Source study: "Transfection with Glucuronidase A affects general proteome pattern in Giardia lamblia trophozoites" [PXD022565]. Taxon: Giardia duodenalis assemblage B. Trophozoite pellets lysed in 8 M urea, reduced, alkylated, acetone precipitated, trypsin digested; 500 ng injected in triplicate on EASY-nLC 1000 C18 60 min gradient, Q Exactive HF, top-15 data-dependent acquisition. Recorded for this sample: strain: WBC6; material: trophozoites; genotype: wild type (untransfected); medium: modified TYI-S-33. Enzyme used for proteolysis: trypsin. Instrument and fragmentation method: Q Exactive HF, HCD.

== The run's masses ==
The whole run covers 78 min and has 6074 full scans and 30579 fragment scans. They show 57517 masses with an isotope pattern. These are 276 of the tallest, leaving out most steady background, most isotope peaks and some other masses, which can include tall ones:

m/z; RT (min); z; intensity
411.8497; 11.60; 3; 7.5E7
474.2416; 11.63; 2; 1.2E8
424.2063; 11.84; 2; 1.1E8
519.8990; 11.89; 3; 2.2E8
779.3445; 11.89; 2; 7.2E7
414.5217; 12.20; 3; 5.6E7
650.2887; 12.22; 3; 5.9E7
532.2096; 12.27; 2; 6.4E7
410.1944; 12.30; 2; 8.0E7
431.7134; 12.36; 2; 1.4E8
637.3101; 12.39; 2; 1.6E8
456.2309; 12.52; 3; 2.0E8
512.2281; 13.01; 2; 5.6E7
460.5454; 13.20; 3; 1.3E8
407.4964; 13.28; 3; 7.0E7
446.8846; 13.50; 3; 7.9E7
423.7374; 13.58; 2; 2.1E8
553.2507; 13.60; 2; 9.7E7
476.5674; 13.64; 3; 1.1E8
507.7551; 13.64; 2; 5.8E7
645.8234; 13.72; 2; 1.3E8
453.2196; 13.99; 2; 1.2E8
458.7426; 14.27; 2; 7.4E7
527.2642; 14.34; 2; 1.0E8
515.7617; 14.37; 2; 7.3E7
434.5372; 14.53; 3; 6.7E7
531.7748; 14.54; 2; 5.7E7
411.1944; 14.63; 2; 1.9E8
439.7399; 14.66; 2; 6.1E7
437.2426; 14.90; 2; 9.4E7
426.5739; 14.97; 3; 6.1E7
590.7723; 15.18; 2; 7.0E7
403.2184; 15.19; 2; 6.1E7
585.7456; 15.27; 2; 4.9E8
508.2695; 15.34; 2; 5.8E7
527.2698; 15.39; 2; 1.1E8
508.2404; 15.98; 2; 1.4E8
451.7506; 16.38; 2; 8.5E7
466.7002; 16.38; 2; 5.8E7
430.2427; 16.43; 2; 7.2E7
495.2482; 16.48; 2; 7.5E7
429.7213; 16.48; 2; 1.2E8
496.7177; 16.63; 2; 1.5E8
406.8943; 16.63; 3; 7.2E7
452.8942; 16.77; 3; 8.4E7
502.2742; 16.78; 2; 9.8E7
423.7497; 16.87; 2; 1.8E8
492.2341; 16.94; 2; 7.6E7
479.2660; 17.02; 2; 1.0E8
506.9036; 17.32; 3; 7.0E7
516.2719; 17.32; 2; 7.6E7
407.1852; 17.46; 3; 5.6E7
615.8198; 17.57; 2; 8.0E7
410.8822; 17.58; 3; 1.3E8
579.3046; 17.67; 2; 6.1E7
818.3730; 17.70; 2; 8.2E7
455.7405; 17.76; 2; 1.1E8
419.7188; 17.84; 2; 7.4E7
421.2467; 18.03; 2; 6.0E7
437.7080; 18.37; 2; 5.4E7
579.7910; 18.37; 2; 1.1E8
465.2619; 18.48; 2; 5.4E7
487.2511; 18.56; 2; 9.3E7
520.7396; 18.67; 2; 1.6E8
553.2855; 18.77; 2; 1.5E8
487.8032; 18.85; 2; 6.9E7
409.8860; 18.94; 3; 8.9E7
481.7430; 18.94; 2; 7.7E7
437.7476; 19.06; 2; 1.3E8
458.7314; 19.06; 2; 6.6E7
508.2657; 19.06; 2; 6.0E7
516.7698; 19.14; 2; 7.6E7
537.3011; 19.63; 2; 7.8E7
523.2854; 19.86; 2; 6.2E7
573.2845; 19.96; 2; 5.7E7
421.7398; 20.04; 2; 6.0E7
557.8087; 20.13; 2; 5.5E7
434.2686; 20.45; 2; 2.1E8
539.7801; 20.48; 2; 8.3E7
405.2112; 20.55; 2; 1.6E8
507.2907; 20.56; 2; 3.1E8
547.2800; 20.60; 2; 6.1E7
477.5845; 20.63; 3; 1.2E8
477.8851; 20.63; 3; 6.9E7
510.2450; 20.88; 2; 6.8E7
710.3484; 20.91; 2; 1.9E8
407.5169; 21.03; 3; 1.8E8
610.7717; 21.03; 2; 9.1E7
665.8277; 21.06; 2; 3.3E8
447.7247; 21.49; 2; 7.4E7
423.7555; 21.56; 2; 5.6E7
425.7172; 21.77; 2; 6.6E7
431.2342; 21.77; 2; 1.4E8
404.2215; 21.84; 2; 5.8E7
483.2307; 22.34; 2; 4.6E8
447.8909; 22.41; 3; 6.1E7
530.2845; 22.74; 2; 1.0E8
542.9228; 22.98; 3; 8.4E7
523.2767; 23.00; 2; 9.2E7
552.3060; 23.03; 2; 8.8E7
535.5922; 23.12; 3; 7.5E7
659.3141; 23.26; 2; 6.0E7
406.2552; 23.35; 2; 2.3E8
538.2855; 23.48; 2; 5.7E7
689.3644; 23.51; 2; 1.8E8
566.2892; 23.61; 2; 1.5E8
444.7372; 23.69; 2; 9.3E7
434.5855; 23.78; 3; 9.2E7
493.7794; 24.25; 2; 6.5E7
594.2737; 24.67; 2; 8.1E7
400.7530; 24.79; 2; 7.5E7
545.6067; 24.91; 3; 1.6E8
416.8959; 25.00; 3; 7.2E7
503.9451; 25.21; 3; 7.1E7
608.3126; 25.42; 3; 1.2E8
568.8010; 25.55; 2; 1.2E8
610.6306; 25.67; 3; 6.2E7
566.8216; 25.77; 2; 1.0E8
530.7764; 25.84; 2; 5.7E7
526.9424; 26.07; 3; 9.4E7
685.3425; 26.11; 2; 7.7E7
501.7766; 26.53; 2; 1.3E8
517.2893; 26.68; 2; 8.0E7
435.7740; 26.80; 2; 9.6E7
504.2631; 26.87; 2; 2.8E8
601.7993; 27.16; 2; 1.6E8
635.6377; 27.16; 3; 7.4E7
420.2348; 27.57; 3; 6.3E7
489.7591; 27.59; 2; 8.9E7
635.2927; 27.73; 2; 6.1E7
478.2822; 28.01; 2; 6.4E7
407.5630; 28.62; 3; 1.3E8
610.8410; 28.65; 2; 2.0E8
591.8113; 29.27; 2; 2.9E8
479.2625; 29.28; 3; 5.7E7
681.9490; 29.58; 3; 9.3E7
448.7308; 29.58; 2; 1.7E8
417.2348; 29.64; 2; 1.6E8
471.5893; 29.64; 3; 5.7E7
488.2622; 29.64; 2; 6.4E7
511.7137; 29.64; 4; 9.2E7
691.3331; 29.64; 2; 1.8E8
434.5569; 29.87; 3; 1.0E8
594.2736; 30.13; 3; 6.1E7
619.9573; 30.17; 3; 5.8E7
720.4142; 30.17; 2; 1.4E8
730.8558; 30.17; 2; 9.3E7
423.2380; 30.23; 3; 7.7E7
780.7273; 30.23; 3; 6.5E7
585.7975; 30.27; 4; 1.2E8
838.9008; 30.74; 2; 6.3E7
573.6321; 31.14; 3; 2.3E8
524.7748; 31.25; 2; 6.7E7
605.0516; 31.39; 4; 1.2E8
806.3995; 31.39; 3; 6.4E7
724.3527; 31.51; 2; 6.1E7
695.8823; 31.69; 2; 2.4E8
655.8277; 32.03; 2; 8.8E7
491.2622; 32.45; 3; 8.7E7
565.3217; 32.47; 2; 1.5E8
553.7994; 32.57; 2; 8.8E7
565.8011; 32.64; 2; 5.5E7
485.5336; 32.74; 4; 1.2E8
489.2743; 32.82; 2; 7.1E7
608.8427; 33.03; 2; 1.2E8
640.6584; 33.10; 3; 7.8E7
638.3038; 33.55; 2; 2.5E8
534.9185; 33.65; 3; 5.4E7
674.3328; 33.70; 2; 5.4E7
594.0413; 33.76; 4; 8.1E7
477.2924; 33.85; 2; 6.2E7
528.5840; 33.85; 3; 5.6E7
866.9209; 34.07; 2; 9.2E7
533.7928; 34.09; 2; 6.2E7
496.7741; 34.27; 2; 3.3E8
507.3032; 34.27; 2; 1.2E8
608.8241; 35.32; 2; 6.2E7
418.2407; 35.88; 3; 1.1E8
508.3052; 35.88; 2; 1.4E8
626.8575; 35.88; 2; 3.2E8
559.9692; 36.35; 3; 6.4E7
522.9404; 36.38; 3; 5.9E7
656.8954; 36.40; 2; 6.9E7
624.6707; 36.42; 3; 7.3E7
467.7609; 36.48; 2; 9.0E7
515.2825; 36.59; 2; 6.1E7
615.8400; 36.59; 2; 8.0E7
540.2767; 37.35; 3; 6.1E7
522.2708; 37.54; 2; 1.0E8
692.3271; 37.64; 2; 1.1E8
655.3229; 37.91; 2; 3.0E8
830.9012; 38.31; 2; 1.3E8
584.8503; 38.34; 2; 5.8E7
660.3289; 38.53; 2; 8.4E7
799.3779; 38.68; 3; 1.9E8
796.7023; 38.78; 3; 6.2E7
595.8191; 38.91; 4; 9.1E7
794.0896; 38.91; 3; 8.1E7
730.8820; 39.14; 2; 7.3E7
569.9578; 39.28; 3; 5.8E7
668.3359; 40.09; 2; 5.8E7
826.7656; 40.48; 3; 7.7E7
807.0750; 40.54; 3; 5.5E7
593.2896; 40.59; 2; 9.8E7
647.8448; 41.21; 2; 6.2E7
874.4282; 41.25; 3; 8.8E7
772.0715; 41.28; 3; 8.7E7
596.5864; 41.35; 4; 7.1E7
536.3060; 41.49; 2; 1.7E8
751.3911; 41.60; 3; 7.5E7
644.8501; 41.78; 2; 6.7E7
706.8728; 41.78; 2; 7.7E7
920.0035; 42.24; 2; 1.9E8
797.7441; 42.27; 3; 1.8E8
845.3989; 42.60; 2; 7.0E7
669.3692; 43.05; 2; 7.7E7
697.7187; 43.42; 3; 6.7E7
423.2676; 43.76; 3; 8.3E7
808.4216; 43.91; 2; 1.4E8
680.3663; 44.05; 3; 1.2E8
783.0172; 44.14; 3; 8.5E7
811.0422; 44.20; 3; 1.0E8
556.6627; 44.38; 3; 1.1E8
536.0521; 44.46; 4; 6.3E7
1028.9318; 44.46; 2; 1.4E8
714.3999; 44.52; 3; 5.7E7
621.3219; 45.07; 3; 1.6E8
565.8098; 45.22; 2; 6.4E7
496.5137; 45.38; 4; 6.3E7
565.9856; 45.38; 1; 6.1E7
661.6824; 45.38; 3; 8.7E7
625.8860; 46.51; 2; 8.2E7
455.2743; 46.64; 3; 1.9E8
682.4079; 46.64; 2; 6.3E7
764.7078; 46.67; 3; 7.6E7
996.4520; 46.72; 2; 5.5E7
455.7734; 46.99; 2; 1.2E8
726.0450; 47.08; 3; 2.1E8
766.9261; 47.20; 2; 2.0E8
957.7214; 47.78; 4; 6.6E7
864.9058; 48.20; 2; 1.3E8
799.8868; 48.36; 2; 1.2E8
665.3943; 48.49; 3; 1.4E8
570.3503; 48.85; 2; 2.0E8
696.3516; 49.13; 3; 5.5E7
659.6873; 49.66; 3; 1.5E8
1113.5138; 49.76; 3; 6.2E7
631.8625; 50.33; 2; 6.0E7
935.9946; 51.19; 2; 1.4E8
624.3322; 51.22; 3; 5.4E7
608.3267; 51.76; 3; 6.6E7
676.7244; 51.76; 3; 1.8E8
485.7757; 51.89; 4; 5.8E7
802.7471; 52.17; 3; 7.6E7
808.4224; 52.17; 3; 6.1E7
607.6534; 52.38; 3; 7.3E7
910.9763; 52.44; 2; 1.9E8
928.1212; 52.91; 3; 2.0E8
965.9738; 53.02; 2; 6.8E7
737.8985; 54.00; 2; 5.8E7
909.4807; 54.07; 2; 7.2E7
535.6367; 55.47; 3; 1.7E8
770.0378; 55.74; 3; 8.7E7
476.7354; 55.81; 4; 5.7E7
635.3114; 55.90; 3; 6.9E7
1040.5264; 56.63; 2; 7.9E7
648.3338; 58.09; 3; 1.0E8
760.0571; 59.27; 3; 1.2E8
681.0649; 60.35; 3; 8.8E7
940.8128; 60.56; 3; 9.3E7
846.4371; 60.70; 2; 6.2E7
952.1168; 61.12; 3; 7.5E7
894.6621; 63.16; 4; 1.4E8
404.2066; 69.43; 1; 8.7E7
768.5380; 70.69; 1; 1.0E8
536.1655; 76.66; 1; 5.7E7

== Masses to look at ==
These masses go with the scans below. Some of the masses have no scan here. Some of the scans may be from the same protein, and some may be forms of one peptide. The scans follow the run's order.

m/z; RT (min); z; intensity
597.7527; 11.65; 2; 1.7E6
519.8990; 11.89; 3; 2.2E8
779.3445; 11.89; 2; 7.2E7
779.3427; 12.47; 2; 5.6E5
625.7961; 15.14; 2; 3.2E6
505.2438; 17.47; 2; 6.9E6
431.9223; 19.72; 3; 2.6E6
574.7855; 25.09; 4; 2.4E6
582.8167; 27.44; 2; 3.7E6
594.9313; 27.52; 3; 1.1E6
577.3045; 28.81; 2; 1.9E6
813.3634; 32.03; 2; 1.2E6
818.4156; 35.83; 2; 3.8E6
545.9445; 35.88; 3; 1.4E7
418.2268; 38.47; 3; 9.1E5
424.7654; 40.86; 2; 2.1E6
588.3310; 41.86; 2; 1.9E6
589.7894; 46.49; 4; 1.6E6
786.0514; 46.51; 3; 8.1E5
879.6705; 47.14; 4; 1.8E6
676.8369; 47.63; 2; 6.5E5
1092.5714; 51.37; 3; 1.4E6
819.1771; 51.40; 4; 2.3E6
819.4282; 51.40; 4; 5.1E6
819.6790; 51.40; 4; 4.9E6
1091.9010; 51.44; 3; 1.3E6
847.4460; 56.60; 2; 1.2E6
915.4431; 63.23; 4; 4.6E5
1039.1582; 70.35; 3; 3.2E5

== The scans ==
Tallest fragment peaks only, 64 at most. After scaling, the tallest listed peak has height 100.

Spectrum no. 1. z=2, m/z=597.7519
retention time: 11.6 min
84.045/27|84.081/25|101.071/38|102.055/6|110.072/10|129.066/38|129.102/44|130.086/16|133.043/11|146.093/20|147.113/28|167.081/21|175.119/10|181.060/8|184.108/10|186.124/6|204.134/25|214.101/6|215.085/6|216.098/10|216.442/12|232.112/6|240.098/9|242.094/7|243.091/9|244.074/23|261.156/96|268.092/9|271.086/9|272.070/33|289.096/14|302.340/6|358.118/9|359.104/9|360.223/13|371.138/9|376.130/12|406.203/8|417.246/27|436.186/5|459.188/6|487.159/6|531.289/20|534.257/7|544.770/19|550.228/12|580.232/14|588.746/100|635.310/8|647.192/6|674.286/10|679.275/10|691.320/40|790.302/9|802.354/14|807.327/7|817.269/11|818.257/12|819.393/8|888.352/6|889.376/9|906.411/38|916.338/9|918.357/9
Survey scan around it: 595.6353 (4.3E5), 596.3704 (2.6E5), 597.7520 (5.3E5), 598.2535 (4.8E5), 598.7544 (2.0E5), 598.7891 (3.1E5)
Best hit: QC[Carbamidomethyl]SQC[Carbamidomethyl]NGVGGK
Conf.: 0.99
What each peak is: 84.045 is imm. Q-NH3 | 84.081 is imm. K-NH3 | 101.071 is a1 | 129.102 is y1-H2O | 130.086 is y1-NH3 | 133.043 is imm. C(cam) | 147.113 is y1 | 186.124 is y2-H2O | 204.134 is y2 | 216.098 is SQ internal | 261.156 is y3 | 271.086 is b2-H2O | 272.070 is b2-NH3 | 289.096 is b2 | 358.118 is b3-H2O | 359.104 is b3-NH3 | 360.223 is y4 | 376.130 is b3 | 417.246 is y5 | 487.159 is b4-NH3 | 531.289 is y6 | 588.746 is p-H2O 2+ | 647.192 is b5-NH3 | 674.286 is y7-NH3 | 691.320 is y7 | 802.354 is y8-NH3 | 817.269 is b7-H2O | 818.257 is b7-NH3 | 889.376 is y9-NH3 | 906.411 is y9 | 916.338 is b8-H2O

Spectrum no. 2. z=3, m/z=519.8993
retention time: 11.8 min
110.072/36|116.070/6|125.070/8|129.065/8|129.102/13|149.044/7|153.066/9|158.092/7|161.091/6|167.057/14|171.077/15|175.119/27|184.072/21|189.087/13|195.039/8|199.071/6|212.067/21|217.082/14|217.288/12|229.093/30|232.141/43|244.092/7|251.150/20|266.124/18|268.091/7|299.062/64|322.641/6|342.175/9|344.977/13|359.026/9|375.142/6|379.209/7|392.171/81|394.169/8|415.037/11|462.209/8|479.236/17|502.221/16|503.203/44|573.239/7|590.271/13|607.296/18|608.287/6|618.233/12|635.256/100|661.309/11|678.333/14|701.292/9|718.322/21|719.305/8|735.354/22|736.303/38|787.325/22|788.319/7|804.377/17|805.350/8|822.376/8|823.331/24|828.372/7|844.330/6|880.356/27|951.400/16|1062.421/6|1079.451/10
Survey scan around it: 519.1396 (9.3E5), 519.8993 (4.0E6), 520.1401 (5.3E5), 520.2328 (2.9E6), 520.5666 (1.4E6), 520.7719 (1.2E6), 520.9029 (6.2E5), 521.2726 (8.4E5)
Best hit: NNLHQAGSTDQC[Carbamidomethyl]GR
Conf.: 0.99
What each peak is: 110.072 is imm. H | 129.065 is AG internal | 158.092 is y1-NH3 | 161.091 is ST-CO internal | 171.077 is ST-H2O internal | 175.119 is y1 | 189.087 is ST internal | 199.071 is TD-H2O internal | 212.067 is b2-NH3 | 217.082 is TD internal | 229.093 is b2 | 232.141 is y2 | 244.092 is DQ internal | 251.150 is LH internal | 266.124 is HQ internal | 342.175 is b3 | 375.142 is y3-NH3 | 379.209 is LHQ internal | 392.171 is y3 | 462.209 is b4-NH3 | 479.236 is b4 | 502.221 is y4-H2O | 503.203 is y4-NH3 | 590.271 is b5-NH3 | 607.296 is b5 | 618.233 is y5-NH3 | 635.256 is y5 | 661.309 is b6-NH3 | 678.333 is b6 | 718.322 is b7-NH3 | 735.354 is b7 | 736.303 is y6 | 804.377 is b8-H2O | 805.350 is b8-NH3 | 822.376 is b8 | 823.331 is y7 | 880.356 is y8 | 951.400 is y9 | 1062.421 is y10-NH3 | 1079.451 is y10

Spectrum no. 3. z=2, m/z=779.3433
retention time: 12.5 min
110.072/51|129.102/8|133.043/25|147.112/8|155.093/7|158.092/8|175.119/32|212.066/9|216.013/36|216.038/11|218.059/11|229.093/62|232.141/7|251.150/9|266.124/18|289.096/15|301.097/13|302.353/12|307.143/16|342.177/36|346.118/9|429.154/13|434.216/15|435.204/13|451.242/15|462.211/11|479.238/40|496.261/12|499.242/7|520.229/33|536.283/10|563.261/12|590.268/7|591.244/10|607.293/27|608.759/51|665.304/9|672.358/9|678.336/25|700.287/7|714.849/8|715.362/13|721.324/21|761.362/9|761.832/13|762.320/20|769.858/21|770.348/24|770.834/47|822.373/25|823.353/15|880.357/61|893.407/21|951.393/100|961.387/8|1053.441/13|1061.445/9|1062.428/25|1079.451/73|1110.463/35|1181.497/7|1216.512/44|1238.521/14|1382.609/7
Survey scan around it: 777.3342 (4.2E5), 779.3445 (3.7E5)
Same neutral mass as scan 2, in a different charge state. Shared peaks include scan 2's b4, b5, b6, y1, y2, y8, y9 and y10.
Best hit: NNLHQAGSTDQC[Carbamidomethyl]GR
Conf.: 0.99
What each peak is: 110.072 is imm. H | 133.043 is imm. C(cam) | 158.092 is y1-NH3 | 175.119 is y1 | 212.066 is b2-NH3 | 218.059 is C[Carbamidomethyl]G internal | 229.093 is b2 | 232.141 is y2 | 251.150 is LH internal | 266.124 is HQ internal | 289.096 is QC[Carbamidomethyl] internal | 342.177 is b3 | 346.118 is QC[Carbamidomethyl]G internal | 451.242 is a4 | 462.211 is b4-NH3 | 479.238 is b4 | 520.229 is y4 | 590.268 is b5-NH3 | 607.293 is b5 | 608.759 is y11 2+ | 665.304 is y12 2+ | 678.336 is b6 | 770.834 is p-NH3 2+ | 880.357 is y8 | 951.393 is y9 | 1061.445 is y10-H2O | 1062.428 is y10-NH3 | 1079.451 is y10 | 1216.512 is y11
Further peaks fit a co-eluting peptide: GTC[Carbamidomethyl]GAGC[Carbamidomethyl]ATGTGAGAC[Carbamidomethyl]K (2+), giving 147.112 is y1 | 307.143 is y2 | 435.204 is y4 | 563.261 is y6 | 721.324 is y8 | 822.373 is y9 | 1053.441 is y11 | 1110.463 is y12 | 1181.497 is y13 | 1238.521 is y14

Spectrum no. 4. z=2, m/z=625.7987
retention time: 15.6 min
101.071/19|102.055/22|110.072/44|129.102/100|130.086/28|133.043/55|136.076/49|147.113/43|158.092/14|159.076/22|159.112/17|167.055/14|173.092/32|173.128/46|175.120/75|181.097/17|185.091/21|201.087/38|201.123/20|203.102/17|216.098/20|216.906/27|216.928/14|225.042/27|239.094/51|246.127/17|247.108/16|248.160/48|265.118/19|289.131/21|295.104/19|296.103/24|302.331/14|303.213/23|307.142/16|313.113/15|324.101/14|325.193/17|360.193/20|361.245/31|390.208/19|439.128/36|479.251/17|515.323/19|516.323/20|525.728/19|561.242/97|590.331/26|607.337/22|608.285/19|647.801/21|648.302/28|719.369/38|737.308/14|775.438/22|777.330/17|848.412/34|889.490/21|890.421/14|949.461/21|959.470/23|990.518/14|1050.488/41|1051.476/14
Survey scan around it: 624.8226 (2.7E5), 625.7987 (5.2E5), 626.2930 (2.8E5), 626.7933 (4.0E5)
Best hit: AETTEESISQR
Conf.: 0.99
From: non-specific serine/threonine protein kinase (QR46_2266, A0A132NUI1)
What each peak is: 101.071 is imm. Q | 102.055 is imm. E | 158.092 is y1-NH3 | 173.092 is a2 | 175.120 is y1 | 201.087 is b2 | 360.193 is y6 2+ | 390.208 is y3 | 590.331 is y5 | 719.369 is y6 | 848.412 is y7 | 949.461 is y8

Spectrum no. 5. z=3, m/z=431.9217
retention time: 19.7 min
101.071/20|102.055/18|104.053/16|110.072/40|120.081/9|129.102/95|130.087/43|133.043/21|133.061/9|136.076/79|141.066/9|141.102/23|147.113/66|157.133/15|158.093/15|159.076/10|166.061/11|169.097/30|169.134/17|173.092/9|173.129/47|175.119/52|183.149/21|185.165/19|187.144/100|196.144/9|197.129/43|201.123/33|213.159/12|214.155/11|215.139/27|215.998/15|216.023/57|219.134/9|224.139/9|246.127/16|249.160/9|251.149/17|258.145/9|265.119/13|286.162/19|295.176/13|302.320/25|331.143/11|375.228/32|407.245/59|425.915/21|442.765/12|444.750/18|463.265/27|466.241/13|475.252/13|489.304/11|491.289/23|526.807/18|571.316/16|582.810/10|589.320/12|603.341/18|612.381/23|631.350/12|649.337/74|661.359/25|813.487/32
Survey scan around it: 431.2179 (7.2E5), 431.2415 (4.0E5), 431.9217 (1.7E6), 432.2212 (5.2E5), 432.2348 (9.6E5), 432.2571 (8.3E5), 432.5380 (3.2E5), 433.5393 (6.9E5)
Best hit: QLAPAPLKEQAK
Conf.: 0.99
From: non-specific serine/threonine protein kinase (QR46_2266, A0A132NUI1)
What each peak is: 101.071 is a1 | 102.055 is imm. E | 129.102 is y1-H2O | 130.087 is y1-NH3 | 147.113 is y1 | 201.123 is y2-NH3 | 214.155 is a2 | 224.139 is b2-H2O | 295.176 is b3-H2O | 407.245 is y7 2+ | 425.915 is p-H2O 3+ | 442.765 is y8 2+ | 463.265 is b5-H2O | 475.252 is y4 | 491.289 is y9 2+ | 526.807 is y10 2+ | 603.341 is y5 | 813.487 is y7

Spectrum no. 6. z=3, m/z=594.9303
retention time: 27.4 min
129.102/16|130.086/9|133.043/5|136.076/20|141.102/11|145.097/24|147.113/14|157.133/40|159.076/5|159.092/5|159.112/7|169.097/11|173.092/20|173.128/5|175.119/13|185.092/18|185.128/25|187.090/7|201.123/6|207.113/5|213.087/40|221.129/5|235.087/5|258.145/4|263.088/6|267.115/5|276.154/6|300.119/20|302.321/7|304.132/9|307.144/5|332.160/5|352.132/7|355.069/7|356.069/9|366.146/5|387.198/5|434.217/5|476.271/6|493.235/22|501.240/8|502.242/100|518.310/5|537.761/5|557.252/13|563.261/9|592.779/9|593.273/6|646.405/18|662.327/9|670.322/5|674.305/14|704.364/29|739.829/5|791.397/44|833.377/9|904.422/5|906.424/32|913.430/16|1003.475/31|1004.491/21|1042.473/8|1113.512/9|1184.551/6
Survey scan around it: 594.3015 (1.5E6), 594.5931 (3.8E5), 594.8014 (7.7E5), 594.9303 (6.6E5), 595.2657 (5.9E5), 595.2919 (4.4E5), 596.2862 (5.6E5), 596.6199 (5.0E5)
Best hit: TAMMYAAEGGHVEC[Carbamidomethyl]VR selected as M+1
Conf.: 0.99
What each peak is: 133.043 is imm. C(cam) | 136.076 is imm. Y | 145.097 is a2 | 173.092 is b2 | 175.119 is y1 | 304.132 is b3 | 366.146 is MYA internal | 434.217 is y3 | 557.252 is y10 2+ | 563.261 is y4 | 592.779 is y11 2+ | 662.327 is y5 | 674.305 is y12 2+ | 739.829 is y13 2+ | 913.430 is y8 | 1042.473 is y9 | 1113.512 is y10 | 1184.551 is y11

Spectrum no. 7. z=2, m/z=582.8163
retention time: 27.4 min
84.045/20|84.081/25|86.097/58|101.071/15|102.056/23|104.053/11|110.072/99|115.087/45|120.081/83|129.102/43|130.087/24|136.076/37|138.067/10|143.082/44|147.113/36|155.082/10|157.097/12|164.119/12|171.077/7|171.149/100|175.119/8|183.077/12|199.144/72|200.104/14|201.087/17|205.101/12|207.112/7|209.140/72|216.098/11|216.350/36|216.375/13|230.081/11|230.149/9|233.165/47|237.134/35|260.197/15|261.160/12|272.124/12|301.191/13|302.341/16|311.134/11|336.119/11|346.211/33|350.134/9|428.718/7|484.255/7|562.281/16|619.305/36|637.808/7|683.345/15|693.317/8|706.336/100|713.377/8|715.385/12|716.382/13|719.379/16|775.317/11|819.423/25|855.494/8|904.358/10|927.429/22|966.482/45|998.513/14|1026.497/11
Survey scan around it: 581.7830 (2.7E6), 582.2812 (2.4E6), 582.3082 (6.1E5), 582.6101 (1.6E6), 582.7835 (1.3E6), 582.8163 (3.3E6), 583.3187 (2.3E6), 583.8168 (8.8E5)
Best hit: VVFISGPSSSGK
Conf.: 0.99
From: Uridine kinase (QR46_2673, A0A132NTD2)
What each peak is: 84.081 is imm. K-NH3 | 86.097 is imm. L/I | 120.081 is imm. F | 129.102 is y1-H2O | 130.087 is y1-NH3 | 147.113 is y1 | 171.149 is a2 | 199.144 is b2 | 272.124 is PSS internal | 346.211 is b3 | 562.281 is y6 | 619.305 is y7 | 706.336 is y8 | 819.423 is y9 | 966.482 is y10

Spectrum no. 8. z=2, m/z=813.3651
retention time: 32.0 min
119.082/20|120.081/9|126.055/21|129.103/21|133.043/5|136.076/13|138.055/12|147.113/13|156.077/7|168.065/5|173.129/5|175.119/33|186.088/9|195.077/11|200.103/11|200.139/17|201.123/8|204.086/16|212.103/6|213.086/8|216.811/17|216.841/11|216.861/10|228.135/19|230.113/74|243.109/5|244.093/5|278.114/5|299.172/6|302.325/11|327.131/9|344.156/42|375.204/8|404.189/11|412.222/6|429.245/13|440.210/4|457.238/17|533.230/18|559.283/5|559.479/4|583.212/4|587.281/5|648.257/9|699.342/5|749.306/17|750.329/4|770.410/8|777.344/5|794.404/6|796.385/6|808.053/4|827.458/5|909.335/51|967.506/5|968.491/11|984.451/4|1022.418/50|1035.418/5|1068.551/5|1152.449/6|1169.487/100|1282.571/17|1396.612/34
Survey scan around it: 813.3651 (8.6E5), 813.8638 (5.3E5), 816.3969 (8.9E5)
Best hit: TQNIFLC[Carbamidomethyl]TDENDR
Conf.: 0.99
From: non-specific serine/threonine protein kinase (QR46_2266, A0A132NUI1)
What each peak is: 120.081 is imm. F | 133.043 is imm. C(cam) | 175.119 is y1 | 200.139 is NI-CO internal | 212.103 is b2-H2O | 213.086 is b2-NH3 | 228.135 is NI internal | 230.113 is b2 | 243.109 is QN internal | 244.093 is EN internal | 327.131 is b3-NH3 | 344.156 is b3 | 375.204 is NIF internal | 404.189 is y3 | 429.245 is a4 | 440.210 is b4-NH3 | 457.238 is b4 | 533.230 is y4 | 587.281 is b5-NH3 | 648.257 is y5 | 749.306 is y6 | 909.335 is y7 | 1022.418 is y8 | 1169.487 is y9 | 1282.571 is y10 | 1396.612 is y11

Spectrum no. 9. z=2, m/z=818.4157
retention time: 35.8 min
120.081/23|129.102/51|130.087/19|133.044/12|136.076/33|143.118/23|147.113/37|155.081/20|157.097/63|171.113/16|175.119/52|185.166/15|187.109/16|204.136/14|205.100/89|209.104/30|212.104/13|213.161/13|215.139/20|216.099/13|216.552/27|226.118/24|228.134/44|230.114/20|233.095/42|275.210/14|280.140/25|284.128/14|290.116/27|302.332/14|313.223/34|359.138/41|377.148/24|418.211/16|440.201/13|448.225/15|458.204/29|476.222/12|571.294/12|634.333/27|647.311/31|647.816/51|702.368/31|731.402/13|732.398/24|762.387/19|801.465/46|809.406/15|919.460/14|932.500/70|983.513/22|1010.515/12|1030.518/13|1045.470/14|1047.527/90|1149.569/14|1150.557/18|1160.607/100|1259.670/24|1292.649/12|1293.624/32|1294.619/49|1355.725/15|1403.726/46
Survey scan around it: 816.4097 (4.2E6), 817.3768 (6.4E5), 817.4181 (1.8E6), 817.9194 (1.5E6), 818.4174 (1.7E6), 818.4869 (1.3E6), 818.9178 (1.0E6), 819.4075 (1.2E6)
Best hit: TMGSVLDGLQNNMKK
Conf.: 0.99
What each peak is: 129.102 is y1-H2O | 130.087 is y1-NH3 | 143.118 is GL-CO internal | 147.113 is y1 | 171.113 is GL internal | 185.166 is VL-CO internal | 187.109 is SV internal | 205.100 is a2 | 213.161 is VL internal | 233.095 is b2 | 275.210 is y2 | 290.116 is b3 | 359.138 is b4-H2O | 377.148 is b4 | 448.225 is a5 | 458.204 is b5-H2O | 476.222 is b5 | 571.294 is b6-H2O | 634.333 is y5 | 702.368 is y13 2+ | 762.387 is y6 | 809.406 is p-H2O 2+ | 932.500 is y8 | 1047.527 is y9 | 1160.607 is y10 | 1259.670 is y11 | 1403.726 is y13

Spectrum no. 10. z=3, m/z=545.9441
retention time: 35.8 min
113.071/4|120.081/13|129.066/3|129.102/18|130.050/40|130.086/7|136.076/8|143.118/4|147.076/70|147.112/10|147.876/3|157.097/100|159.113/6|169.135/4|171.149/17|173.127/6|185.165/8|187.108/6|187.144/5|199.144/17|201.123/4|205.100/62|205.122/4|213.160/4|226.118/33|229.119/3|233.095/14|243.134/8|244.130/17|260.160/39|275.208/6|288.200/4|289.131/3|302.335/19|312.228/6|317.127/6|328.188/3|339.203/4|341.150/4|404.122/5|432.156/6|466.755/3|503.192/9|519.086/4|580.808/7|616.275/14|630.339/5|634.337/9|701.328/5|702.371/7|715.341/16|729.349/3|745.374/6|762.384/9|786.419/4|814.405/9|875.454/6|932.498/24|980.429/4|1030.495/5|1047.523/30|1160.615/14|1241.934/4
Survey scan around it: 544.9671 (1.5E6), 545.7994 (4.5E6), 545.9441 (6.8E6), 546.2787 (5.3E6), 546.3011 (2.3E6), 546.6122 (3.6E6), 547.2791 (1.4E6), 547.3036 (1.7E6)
Same neutral mass as scan 9, in a different charge state and at about the same time. The peaks in common include scan 9's y1, y2, y5, y6, y8, y9, y10 and y13 2+.
Best hit: TMGSVLDGLQNNMKK
Conf.: 0.99
What each peak is: 129.102 is y1-H2O | 130.086 is y1-NH3 | 147.112 is y1 | 205.100 is a2 | 226.118 is GSV-H2O internal | 233.095 is b2 | 244.130 is GSV internal | 275.208 is y2 | 328.188 is VLD internal | 466.755 is y8 2+ | 580.808 is y10 2+ | 630.339 is y11 2+ | 634.337 is y5 | 702.371 is y13 2+ | 745.374 is b14 2+ | 762.384 is y6 | 932.498 is y8 | 1030.495 is y9-NH3 | 1047.523 is y9 | 1160.615 is y10

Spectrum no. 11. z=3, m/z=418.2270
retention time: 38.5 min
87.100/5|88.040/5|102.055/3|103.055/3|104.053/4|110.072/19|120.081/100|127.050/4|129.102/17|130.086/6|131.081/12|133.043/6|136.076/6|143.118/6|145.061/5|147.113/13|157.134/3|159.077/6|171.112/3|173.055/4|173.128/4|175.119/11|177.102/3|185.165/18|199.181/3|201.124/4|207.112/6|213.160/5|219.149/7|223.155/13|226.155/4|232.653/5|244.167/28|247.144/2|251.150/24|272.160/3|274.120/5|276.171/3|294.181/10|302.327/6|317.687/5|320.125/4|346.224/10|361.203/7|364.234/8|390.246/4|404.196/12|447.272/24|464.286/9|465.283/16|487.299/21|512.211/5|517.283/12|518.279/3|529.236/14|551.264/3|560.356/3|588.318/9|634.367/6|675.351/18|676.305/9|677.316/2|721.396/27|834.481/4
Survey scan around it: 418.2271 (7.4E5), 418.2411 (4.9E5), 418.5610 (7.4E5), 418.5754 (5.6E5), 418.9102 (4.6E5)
Best hit: DGFVISFPSKR
Conf.: 0.99
From: Uridine kinase (QR46_2673, A0A132NTD2)
What each peak is: 88.040 is a1 | 120.081 is imm. F | 145.061 is a2 | 173.055 is b2 | 175.119 is y1 | 317.687 is y5 2+ | 320.125 is b3 | 361.203 is y6 2+ | 390.246 is y3 | 487.299 is y4 | 634.367 is y5 | 721.396 is y6 | 834.481 is y7
Further peaks fit a co-eluting peptide: HLLTISALC[Carbamidomethyl]PK (3+), giving 147.113 is y1 | 244.167 is y2 | 251.150 is b2 | 364.234 is b3 | 404.196 is y3 | 465.283 is b4 | 517.283 is y4 | 588.318 is y5 | 675.351 is y6

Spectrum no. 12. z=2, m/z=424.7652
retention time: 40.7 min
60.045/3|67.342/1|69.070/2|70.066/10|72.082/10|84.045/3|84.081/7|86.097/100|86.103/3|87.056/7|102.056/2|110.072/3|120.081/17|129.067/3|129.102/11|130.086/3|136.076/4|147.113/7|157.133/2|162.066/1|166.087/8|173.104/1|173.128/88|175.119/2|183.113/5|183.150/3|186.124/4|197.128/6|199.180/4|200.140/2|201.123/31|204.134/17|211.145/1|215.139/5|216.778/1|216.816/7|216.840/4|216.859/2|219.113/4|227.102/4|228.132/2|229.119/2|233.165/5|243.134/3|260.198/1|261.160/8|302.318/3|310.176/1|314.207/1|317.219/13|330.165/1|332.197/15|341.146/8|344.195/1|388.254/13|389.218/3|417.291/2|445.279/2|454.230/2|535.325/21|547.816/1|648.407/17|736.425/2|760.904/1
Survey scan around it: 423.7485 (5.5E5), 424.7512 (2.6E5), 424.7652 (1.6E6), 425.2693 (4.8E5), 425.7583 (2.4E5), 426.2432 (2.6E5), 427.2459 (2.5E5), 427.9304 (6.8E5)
Best hit: SLIFALGK
Conf.: 0.99
From: Uridine kinase (QR46_2673, A0A132NTD2)
What each peak is: 60.045 is a1 | 84.081 is imm. K-NH3 | 86.097 is imm. L/I | 120.081 is imm. F | 129.102 is y1-H2O | 130.086 is y1-NH3 | 147.113 is y1 | 173.128 is a2 | 183.113 is b2-H2O | 186.124 is y2-H2O | 201.123 is b2 | 204.134 is y2 | 219.113 is FA internal | 233.165 is IF-CO internal | 261.160 is IF internal | 314.207 is b3 | 317.219 is y3 | 332.197 is IFA internal | 388.254 is y4 | 389.218 is FALG internal | 445.279 is LIFA internal | 535.325 is y5 | 648.407 is y6

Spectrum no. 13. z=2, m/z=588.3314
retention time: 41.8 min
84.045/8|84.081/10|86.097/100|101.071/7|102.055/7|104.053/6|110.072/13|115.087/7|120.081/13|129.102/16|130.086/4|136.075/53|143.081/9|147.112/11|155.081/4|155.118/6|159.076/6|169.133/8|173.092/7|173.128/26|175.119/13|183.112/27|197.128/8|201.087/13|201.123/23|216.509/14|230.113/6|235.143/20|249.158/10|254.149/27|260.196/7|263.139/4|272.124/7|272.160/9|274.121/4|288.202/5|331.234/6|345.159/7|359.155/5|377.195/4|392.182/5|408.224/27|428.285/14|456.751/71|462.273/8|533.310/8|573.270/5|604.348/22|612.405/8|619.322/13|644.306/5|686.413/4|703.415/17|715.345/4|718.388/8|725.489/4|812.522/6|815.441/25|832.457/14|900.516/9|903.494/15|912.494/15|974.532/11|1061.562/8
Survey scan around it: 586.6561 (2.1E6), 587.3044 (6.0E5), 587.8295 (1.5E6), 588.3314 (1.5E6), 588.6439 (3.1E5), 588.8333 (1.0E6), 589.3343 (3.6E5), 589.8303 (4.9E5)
Best hit: LSAAEVAAMAIK selected as M+1
Conf.: 0.99
From: non-specific serine/threonine protein kinase (QR46_2266, A0A132NUI1)
What each peak is: 84.045 is imm. E-H2O | 84.081 is imm. K-NH3 | 86.097 is imm. L/I | 102.055 is imm. E | 104.053 is imm. M | 115.087 is AA-CO internal | 129.102 is y1-H2O | 130.086 is y1-NH3 | 143.081 is AA internal | 147.112 is y1 | 159.076 is SA internal | 173.092 is AE-CO internal | 173.128 is a2 | 183.112 is b2-H2O | 201.087 is AE internal | 201.123 is b2 | 230.113 is SAA internal | 254.149 is b3-H2O | 260.196 is y2 | 272.124 is AAE internal | 272.160 is b3 | 274.121 is AAM internal | 331.234 is y3 | 345.159 is AAMA internal | 359.155 is SAAE internal | 462.273 is y4 | 533.310 is y5 | 604.348 is y6 | 703.415 is y7 | 832.457 is y8 | 903.494 is y9 | 974.532 is y10 | 1061.562 is y11

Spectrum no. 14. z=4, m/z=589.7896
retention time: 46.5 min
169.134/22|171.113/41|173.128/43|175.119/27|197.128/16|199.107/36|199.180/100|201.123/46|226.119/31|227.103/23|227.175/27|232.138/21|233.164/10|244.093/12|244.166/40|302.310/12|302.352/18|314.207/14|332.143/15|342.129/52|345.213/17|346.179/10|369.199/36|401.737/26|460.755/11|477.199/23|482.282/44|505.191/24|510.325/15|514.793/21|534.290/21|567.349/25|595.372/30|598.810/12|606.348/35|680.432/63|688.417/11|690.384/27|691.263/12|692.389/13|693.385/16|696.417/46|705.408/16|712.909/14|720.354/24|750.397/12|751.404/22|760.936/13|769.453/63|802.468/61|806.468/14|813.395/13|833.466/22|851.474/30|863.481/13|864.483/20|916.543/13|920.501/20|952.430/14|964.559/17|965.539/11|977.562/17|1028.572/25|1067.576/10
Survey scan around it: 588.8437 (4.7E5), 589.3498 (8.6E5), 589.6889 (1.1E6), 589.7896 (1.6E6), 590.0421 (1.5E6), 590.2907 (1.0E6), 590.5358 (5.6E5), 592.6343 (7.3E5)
Best hit: LLPEDYWNEEFSHTIIHGR
Conf.: 0.99
From: non-specific serine/threonine protein kinase (QR46_2266, A0A132NUI1)
What each peak is: 175.119 is y1 | 199.180 is a2 | 227.175 is b2 | 232.138 is y2 | 342.129 is PED internal | 369.199 is y3 | 460.755 is y8 2+ | 482.282 is y4 | 505.191 is PEDY internal | 534.290 is y9 2+ | 595.372 is y5 | 598.810 is y10 2+ | 696.417 is y6 | 720.354 is y12 2+ | 813.395 is y13 2+ | 833.466 is y7 | 920.501 is y8 | 952.430 is y15 2+ | 1067.576 is y9

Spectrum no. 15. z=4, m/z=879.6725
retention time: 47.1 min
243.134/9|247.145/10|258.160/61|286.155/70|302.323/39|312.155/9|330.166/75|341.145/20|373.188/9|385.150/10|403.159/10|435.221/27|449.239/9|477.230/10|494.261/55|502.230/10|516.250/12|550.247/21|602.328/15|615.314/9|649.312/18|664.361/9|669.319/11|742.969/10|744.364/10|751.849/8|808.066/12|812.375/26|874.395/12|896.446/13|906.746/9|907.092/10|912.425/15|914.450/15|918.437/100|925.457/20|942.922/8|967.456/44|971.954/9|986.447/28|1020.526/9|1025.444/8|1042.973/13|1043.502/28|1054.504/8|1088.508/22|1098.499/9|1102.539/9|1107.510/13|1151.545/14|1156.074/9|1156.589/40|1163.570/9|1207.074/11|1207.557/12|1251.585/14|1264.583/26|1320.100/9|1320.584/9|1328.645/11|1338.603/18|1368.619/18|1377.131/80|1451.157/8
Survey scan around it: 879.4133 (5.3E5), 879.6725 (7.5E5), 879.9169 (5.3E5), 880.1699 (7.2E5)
Best hit: VWSELFPQDSLQISHSQGHSYYLYVDNSSK selected as M+1
Conf.: 0.99
From: Uridine kinase (QR46_2673, A0A132NTD2)
What each peak is: 243.134 is EL internal | 258.160 is a2 | 286.155 is b2 | 312.155 is SEL-H2O internal | 330.166 is SEL internal | 341.145 is PQD internal | 373.188 is b3 | 385.150 is WSE-H2O internal | 403.159 is WSE internal | 435.221 is y4 | 502.230 is b4 | 550.247 is y5 | 615.314 is b5 | 649.312 is y6 | 669.319 is PQDSLQ internal | 744.364 is b6-H2O | 812.375 is y7 | 874.395 is y15 2+ | 918.437 is y24 3+ | 925.457 is y8 | 942.922 is y16 2+ | 967.456 is y25 3+ | 986.447 is y17 2+ | 1042.973 is y18 2+ | 1088.508 is y9 | 1098.499 is y19-NH3 2+ | 1102.539 is b9 | 1163.570 is y20 2+ | 1207.074 is y21 2+ | 1251.585 is y10 | 1264.583 is y22 2+ | 1320.100 is y23-NH3 2+ | 1338.603 is y11 | 1368.619 is y24-NH3 2+ | 1377.131 is y24 2+

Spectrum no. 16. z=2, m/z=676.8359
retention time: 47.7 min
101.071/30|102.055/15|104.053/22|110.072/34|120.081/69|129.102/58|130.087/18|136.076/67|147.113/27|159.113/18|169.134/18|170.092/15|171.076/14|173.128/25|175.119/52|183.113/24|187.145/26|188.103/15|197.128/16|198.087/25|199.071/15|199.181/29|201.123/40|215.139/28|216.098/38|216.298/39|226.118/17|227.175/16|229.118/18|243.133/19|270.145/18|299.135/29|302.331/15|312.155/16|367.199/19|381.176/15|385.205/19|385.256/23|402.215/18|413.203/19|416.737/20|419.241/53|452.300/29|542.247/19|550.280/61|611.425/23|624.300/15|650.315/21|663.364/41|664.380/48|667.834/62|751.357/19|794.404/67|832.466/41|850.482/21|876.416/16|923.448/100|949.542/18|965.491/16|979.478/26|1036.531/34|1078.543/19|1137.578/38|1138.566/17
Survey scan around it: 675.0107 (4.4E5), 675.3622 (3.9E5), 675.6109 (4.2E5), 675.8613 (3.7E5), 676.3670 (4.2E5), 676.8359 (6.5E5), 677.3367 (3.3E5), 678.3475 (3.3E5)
Best hit: QSTIEMIMPFR
Conf.: 0.99
From: Uridine kinase (QR46_2673, A0A132NTD2)
What each peak is: 101.071 is a1 | 102.055 is imm. E | 104.053 is imm. M | 120.081 is imm. F | 175.119 is y1 | 187.145 is TI-CO internal | 188.103 is a2 | 197.128 is TI-H2O internal | 198.087 is b2-H2O | 199.071 is b2-NH3 | 215.139 is TI internal | 216.098 is b2 | 243.133 is IE internal | 299.135 is b3-H2O | 402.215 is y3-NH3 | 413.203 is b4-NH3 | 419.241 is y3 | 542.247 is b5-NH3 | 550.280 is y4 | 663.364 is y5 | 667.834 is p-H2O 2+ | 794.404 is y6 | 923.448 is y7 | 1036.531 is y8 | 1137.578 is y9

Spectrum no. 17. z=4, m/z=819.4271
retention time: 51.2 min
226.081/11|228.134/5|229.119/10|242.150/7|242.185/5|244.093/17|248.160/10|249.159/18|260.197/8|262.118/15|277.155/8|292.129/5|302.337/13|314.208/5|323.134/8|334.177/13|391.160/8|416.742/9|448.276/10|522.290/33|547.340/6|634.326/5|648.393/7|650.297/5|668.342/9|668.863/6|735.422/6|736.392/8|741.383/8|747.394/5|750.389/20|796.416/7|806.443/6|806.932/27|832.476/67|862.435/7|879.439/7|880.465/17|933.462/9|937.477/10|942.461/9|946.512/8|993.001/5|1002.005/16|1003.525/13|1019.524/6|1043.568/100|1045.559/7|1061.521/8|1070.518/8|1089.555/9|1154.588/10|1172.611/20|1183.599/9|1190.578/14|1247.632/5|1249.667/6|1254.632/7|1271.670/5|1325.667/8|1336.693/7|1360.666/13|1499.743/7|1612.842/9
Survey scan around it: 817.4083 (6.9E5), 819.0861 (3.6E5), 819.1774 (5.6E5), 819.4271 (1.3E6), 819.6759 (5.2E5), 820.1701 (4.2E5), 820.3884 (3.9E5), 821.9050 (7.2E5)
Best hit: LKDILASHEIESYLFNEVEPNPSTVTVTK selected as M+1
Conf.: 0.99
What each peak is: 226.081 is NE-H2O internal | 229.119 is DI internal | 242.185 is b2 | 244.093 is NE internal | 248.160 is y2 | 249.159 is YL-CO internal | 262.118 is FN internal | 277.155 is YL internal | 391.160 is FNE internal | 416.742 is y8 2+ | 448.276 is y4 | 522.290 is y10 2+ | 547.340 is y5 | 648.393 is y6 | 668.342 is b17 3+ | 668.863 is b12 2+ | 735.422 is y7 | 741.383 is b13-H2O 2+ | 750.389 is b13 2+ | 806.932 is b14 2+ | 832.476 is y8 | 879.439 is y16-NH3 2+ | 880.465 is b15 2+ | 937.477 is b16 2+ | 946.512 is y9 | 993.001 is b17-H2O 2+ | 1002.005 is b17 2+ | 1043.568 is y10 | 1154.588 is y11-H2O | 1172.611 is y11 | 1249.667 is b11 | 1271.670 is y12 | 1336.693 is b12 | 1612.842 is b14

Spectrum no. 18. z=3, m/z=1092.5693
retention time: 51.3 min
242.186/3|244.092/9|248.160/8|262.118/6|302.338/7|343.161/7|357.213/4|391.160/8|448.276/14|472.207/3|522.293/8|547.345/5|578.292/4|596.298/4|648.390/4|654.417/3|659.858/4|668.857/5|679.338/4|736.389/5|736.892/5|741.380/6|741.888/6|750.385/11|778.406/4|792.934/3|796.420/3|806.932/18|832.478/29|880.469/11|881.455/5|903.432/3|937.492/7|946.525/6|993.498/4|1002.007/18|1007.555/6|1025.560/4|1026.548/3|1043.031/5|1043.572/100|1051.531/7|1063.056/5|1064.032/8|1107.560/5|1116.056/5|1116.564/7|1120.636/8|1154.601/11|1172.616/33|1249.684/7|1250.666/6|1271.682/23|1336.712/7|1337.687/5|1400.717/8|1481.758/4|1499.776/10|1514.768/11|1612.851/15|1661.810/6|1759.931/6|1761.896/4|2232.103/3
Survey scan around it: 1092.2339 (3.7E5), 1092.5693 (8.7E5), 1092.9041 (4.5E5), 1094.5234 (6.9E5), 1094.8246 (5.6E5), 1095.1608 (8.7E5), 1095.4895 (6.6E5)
Best hit: LKDILASHEIESYLFNEVEPNPSTVTVTK selected as M+2
Conf.: 0.99
What each peak is: 242.186 is b2 | 244.092 is NE internal | 248.160 is y2 | 262.118 is FN internal | 343.161 is NEV internal | 357.213 is b3 | 391.160 is FNE internal | 448.276 is y4 | 472.207 is NEVE internal | 522.293 is y10 2+ | 547.345 is y5 | 578.292 is y11-NH3 2+ | 648.390 is y6 | 654.417 is b6 | 659.858 is b12-H2O 2+ | 668.857 is b12 2+ | 741.380 is b13-H2O 2+ | 741.888 is b13-NH3 2+ | 750.385 is b13 2+ | 806.932 is b14 2+ | 832.478 is y8 | 880.469 is b15 2+ | 937.492 is b16 2+ | 946.525 is y9 | 993.498 is b17-NH3 2+ | 1002.007 is b17 2+ | 1007.555 is b9 | 1025.560 is y10-H2O | 1026.548 is y10-NH3 | 1043.031 is b18-NH3 2+ | 1043.572 is y10 | 1051.531 is b18 2+ | 1107.560 is b19-NH3 2+ | 1116.056 is b19 2+ | 1116.564 is b19 2+ M+1 | 1120.636 is b10 | 1154.601 is y11-H2O | 1172.616 is y11 | 1249.684 is b11 | 1271.682 is y12 | 1336.712 is b12 | 1400.717 is y13 | 1481.758 is b13-H2O | 1499.776 is b13 | 1514.768 is y14 | 1612.851 is b14 | 1759.931 is b15

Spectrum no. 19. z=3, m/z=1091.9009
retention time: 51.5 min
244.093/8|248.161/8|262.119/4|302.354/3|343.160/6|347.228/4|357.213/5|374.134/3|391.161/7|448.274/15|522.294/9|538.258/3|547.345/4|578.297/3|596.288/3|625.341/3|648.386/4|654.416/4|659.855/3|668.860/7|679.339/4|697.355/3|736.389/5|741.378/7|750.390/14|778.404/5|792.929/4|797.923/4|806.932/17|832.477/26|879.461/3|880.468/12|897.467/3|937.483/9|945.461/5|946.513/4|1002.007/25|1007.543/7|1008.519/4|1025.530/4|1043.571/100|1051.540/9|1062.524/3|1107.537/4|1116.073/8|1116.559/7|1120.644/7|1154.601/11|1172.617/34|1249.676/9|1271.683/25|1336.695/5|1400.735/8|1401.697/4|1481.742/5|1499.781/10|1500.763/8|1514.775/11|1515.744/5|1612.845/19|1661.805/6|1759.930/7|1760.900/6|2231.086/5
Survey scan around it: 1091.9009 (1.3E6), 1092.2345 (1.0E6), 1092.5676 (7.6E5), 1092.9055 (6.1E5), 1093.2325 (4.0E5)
Best hit: LKDILASHEIESYLFNEVEPNPSTVTVTK
Conf.: 0.99
What each peak is: 244.093 is NE internal | 248.161 is y2 | 262.119 is FN internal | 343.160 is NEV internal | 347.228 is y3 | 357.213 is b3 | 391.161 is FNE internal | 448.274 is y4 | 522.294 is y10 2+ | 547.345 is y5 | 578.297 is y11-NH3 2+ | 625.341 is b11 2+ | 648.386 is y6 | 654.416 is b6 | 659.855 is b12-H2O 2+ | 668.860 is b12 2+ | 741.378 is b13-H2O 2+ | 750.390 is b13 2+ | 797.923 is b14-H2O 2+ | 806.932 is b14 2+ | 832.477 is y8 | 879.461 is y16-NH3 2+ | 880.468 is b15 2+ | 937.483 is b16 2+ | 946.513 is y9 | 1002.007 is b17 2+ | 1007.543 is b9 | 1043.571 is y10 | 1051.540 is b18 2+ | 1107.537 is b19-NH3 2+ | 1116.073 is b19 2+ | 1120.644 is b10 | 1154.601 is y11-H2O | 1172.617 is y11 | 1249.676 is b11 | 1271.683 is y12 | 1336.695 is b12 | 1400.735 is y13 | 1481.742 is b13-H2O | 1499.781 is b13 | 1514.775 is y14 | 1612.845 is b14 | 1661.805 is y15 | 1759.930 is b15 | 2231.086 is b19

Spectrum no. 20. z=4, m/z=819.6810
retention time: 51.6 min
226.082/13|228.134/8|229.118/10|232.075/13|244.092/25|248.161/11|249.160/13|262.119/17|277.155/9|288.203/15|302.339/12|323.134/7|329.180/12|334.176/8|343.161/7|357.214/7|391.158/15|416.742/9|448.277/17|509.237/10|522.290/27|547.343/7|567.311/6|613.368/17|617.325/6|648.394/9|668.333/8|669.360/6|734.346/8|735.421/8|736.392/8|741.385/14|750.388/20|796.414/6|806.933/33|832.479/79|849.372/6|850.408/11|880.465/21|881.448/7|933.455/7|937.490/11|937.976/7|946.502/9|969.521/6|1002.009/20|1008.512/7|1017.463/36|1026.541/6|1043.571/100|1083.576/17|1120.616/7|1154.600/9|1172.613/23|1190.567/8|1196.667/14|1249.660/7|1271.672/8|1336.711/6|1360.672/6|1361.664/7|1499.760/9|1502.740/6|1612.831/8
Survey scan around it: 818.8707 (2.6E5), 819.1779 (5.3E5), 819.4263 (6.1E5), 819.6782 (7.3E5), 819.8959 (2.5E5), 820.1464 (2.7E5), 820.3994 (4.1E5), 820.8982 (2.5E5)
Best hit: LKDILASHEIESYLFNEVEPNPSTVTVTK selected as M+2
Conf.: 0.99
What each peak is: 226.082 is NE-H2O internal | 229.118 is DI internal | 244.092 is NE internal | 248.161 is y2 | 249.160 is YL-CO internal | 262.119 is FN internal | 277.155 is YL internal | 343.161 is NEV internal | 357.214 is b3 | 391.158 is FNE internal | 416.742 is y8 2+ | 448.277 is y4 | 509.237 is HEIE internal | 522.290 is y10 2+ | 547.343 is y5 | 648.394 is y6 | 668.333 is b17 3+ | 735.421 is y7 | 741.385 is b13-H2O 2+ | 750.388 is b13 2+ | 806.933 is b14 2+ | 832.479 is y8 | 880.465 is b15 2+ | 937.490 is b16 2+ | 946.502 is y9 | 1002.009 is b17 2+ | 1026.541 is y10-NH3 | 1043.571 is y10 | 1120.616 is b10 | 1154.600 is y11-H2O | 1172.613 is y11 | 1249.660 is b11 | 1271.672 is y12 | 1336.711 is b12 | 1499.760 is b13 | 1612.831 is b14

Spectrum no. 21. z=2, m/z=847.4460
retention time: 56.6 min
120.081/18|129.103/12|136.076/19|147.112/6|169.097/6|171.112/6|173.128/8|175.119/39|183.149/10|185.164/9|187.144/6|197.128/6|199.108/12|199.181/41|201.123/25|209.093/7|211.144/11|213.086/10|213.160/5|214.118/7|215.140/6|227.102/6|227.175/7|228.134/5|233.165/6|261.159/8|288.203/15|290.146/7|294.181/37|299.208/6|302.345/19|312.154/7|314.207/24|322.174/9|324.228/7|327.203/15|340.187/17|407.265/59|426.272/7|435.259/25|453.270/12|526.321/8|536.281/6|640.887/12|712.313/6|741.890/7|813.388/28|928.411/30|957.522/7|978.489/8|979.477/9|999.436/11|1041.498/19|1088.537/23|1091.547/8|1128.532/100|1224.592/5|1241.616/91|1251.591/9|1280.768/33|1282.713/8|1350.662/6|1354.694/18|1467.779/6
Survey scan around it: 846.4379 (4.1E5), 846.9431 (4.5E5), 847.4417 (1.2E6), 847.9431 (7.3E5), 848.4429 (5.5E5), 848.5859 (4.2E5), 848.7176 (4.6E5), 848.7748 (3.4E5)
Best hit: EPLIISLDNYFVDR
Conf.: 0.99
From: Uridine kinase (QR46_2673, A0A132NTD2)
What each peak is: 120.081 is imm. F | 136.076 is imm. Y | 173.128 is IS-CO internal | 175.119 is y1 | 183.149 is PL-CO internal | 199.108 is a2 | 199.181 is LI-CO internal | 201.123 is IS internal | 209.093 is b2-H2O | 211.144 is PL internal | 227.102 is b2 | 227.175 is LI internal | 290.146 is y2 | 314.207 is IIS internal | 322.174 is b3-H2O | 324.228 is PLI internal | 340.187 is b3 | 435.259 is b4-H2O | 453.270 is b4 | 536.281 is y4 | 813.388 is y6 | 928.411 is y7 | 1041.498 is y8 | 1128.532 is y9 | 1224.592 is y10-NH3 | 1241.616 is y10 | 1354.694 is y11 | 1467.779 is y12

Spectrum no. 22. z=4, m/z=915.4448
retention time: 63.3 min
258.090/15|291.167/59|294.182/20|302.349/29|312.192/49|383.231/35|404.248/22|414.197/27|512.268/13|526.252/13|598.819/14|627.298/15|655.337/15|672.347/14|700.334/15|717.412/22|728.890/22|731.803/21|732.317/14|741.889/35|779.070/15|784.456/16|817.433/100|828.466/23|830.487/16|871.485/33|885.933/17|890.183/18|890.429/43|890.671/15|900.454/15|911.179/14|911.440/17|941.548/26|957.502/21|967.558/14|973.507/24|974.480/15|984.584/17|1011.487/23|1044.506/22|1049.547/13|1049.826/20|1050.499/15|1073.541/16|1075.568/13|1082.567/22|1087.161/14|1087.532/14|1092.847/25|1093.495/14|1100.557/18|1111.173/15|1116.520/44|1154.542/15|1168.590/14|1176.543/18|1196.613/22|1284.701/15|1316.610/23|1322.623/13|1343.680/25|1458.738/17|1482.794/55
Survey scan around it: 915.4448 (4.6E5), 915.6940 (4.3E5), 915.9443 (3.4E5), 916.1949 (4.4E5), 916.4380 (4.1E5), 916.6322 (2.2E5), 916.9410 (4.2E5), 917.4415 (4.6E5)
Best hit: TPLAEDGSYDFEHVNALDLDLFNDHLEALISGK
Conf.: 0.99
From: Uridine kinase (QR46_2673, A0A132NTD2)
What each peak is: 291.167 is y3 | 294.182 is b3-H2O | 312.192 is b3 | 383.231 is b4 | 404.248 is y4 | 414.197 is NALD internal | 512.268 is b5 | 526.252 is PLAED internal | 598.819 is y11 2+ | 627.298 is b6 | 672.347 is y12 2+ | 717.412 is y7 | 728.890 is y13 2+ | 731.803 is b13 2+ | 830.487 is y8 | 890.183 is y32 4+ | 890.429 is y32 4+ M+1 | 900.454 is y16 2+ | 911.179 is p-NH3 4+ | 967.558 is y9 | 1011.487 is y27 3+ | 1049.547 is y19 2+ | 1049.826 is y28 3+ | 1082.567 is y10 | 1092.847 is y29 3+ | 1093.495 is b20-NH3 2+ | 1116.520 is y30 3+ | 1196.613 is y11 | 1343.680 is y12

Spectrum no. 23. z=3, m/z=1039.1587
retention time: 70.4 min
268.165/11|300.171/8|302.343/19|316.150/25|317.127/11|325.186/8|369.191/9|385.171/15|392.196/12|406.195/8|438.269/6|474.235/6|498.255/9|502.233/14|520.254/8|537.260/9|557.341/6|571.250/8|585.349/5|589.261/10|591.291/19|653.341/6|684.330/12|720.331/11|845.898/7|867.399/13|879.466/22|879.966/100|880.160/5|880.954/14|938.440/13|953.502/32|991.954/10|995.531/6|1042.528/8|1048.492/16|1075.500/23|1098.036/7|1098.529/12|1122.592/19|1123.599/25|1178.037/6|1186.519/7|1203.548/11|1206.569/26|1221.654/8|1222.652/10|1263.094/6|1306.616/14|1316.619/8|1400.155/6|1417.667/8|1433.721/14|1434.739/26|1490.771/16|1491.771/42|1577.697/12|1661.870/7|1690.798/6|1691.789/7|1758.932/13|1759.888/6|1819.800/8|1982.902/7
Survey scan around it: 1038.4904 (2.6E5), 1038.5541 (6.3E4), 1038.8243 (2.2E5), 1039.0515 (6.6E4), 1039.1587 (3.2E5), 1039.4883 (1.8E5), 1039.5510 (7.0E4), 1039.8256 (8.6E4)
Best hit: SDIWSLGC[Carbamidomethyl]VLYEIC[Carbamidomethyl]TLQHAFEAQNMK selected as M+2
Conf.: 0.99
From: non-specific serine/threonine protein kinase (QR46_2266, A0A132NUI1)
What each peak is: 316.150 is b3 | 317.127 is GC[Carbamidomethyl]V internal | 392.196 is y3 | 406.195 is LYE internal | 474.235 is a4 | 502.233 is b4 | 520.254 is y4 | 571.250 is b5-H2O | 589.261 is b5 | 591.291 is y5 | 684.330 is b6-H2O | 720.331 is y6 | 845.898 is y14 2+ | 867.399 is y7 | 938.440 is y8 | 991.954 is y16 2+ | 1048.492 is y17 2+ | 1075.500 is y9 | 1098.036 is y18 2+ | 1098.529 is y18 2+ M+1 | 1178.037 is y19 2+ | 1186.519 is y10-NH3 | 1203.548 is y10 | 1206.569 is y20 2+ | 1263.094 is y21 2+ | 1306.616 is y22 2+ | 1316.619 is y11 | 1417.667 is y12 | 1577.697 is y13 | 1690.798 is y14 | 1691.789 is y14 M+1 | 1982.902 is y16

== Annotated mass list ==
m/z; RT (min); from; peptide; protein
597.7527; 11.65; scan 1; QC[Carbamidomethyl]SQC[Carbamidomethyl]NGVGGK; -
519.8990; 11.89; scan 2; NNLHQAGSTDQC[Carbamidomethyl]GR; -
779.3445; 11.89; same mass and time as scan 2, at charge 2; NNLHQAGSTDQC[Carbamidomethyl]GR; -
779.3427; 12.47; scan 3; NNLHQAGSTDQC[Carbamidomethyl]GR; -
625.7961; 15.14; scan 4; AETTEESISQR; non-specific serine/threonine protein kinase (A0A132NUI1)
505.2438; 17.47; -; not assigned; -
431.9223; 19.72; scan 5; QLAPAPLKEQAK; non-specific serine/threonine protein kinase (A0A132NUI1)
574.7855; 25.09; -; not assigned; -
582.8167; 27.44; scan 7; VVFISGPSSSGK; Uridine kinase (A0A132NTD2)
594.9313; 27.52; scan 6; TAMMYAAEGGHVEC[Carbamidomethyl]VR selected as M+1; -
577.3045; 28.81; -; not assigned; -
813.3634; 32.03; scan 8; TQNIFLC[Carbamidomethyl]TDENDR; non-specific serine/threonine protein kinase (A0A132NUI1)
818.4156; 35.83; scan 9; TMGSVLDGLQNNMKK; -
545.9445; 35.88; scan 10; TMGSVLDGLQNNMKK; -
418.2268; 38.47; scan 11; DGFVISFPSKR; Uridine kinase (A0A132NTD2)
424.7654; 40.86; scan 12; SLIFALGK; Uridine kinase (A0A132NTD2)
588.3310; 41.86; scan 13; LSAAEVAAMAIK selected as M+1; non-specific serine/threonine protein kinase (A0A132NUI1)
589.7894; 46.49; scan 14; LLPEDYWNEEFSHTIIHGR; non-specific serine/threonine protein kinase (A0A132NUI1)
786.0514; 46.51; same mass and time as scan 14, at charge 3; LLPEDYWNEEFSHTIIHGR; non-specific serine/threonine protein kinase (A0A132NUI1)
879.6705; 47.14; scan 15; VWSELFPQDSLQISHSQGHSYYLYVDNSSK selected as M+1; Uridine kinase (A0A132NTD2)
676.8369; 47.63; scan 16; QSTIEMIMPFR; Uridine kinase (A0A132NTD2)
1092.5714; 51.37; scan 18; LKDILASHEIESYLFNEVEPNPSTVTVTK selected as M+2; -
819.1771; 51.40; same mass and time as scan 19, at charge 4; LKDILASHEIESYLFNEVEPNPSTVTVTK; -
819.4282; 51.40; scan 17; LKDILASHEIESYLFNEVEPNPSTVTVTK selected as M+1; -
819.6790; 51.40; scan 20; LKDILASHEIESYLFNEVEPNPSTVTVTK selected as M+2; -
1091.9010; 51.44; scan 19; LKDILASHEIESYLFNEVEPNPSTVTVTK; -
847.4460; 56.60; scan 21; EPLIISLDNYFVDR; Uridine kinase (A0A132NTD2)
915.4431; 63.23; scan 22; TPLAEDGSYDFEHVNALDLDLFNDHLEALISGK; Uridine kinase (A0A132NTD2)
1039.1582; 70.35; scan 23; SDIWSLGC[Carbamidomethyl]VLYEIC[Carbamidomethyl]TLQHAFEAQNMK selected as M+2; non-specific serine/threonine protein kinase (A0A132NUI1)

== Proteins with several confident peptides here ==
- Scans 4, 5, 8, 13, 14 and 23: 6 peptides of non-specific serine/threonine protein kinase (QR46_2266, A0A132NUI1). These scans cover residues 133-145, 192-217, 273-291, 369-380, 560-571 and 803-813 of its 883 residues.
- Scans 7, 11, 12, 15, 16, 21 and 22: 7 peptides of Uridine kinase (QR46_2673, A0A132NTD2). These scans cover residues 98-135, 266-276, 433-444, 461-474, 477-509 and 525-535 of its 698 residues.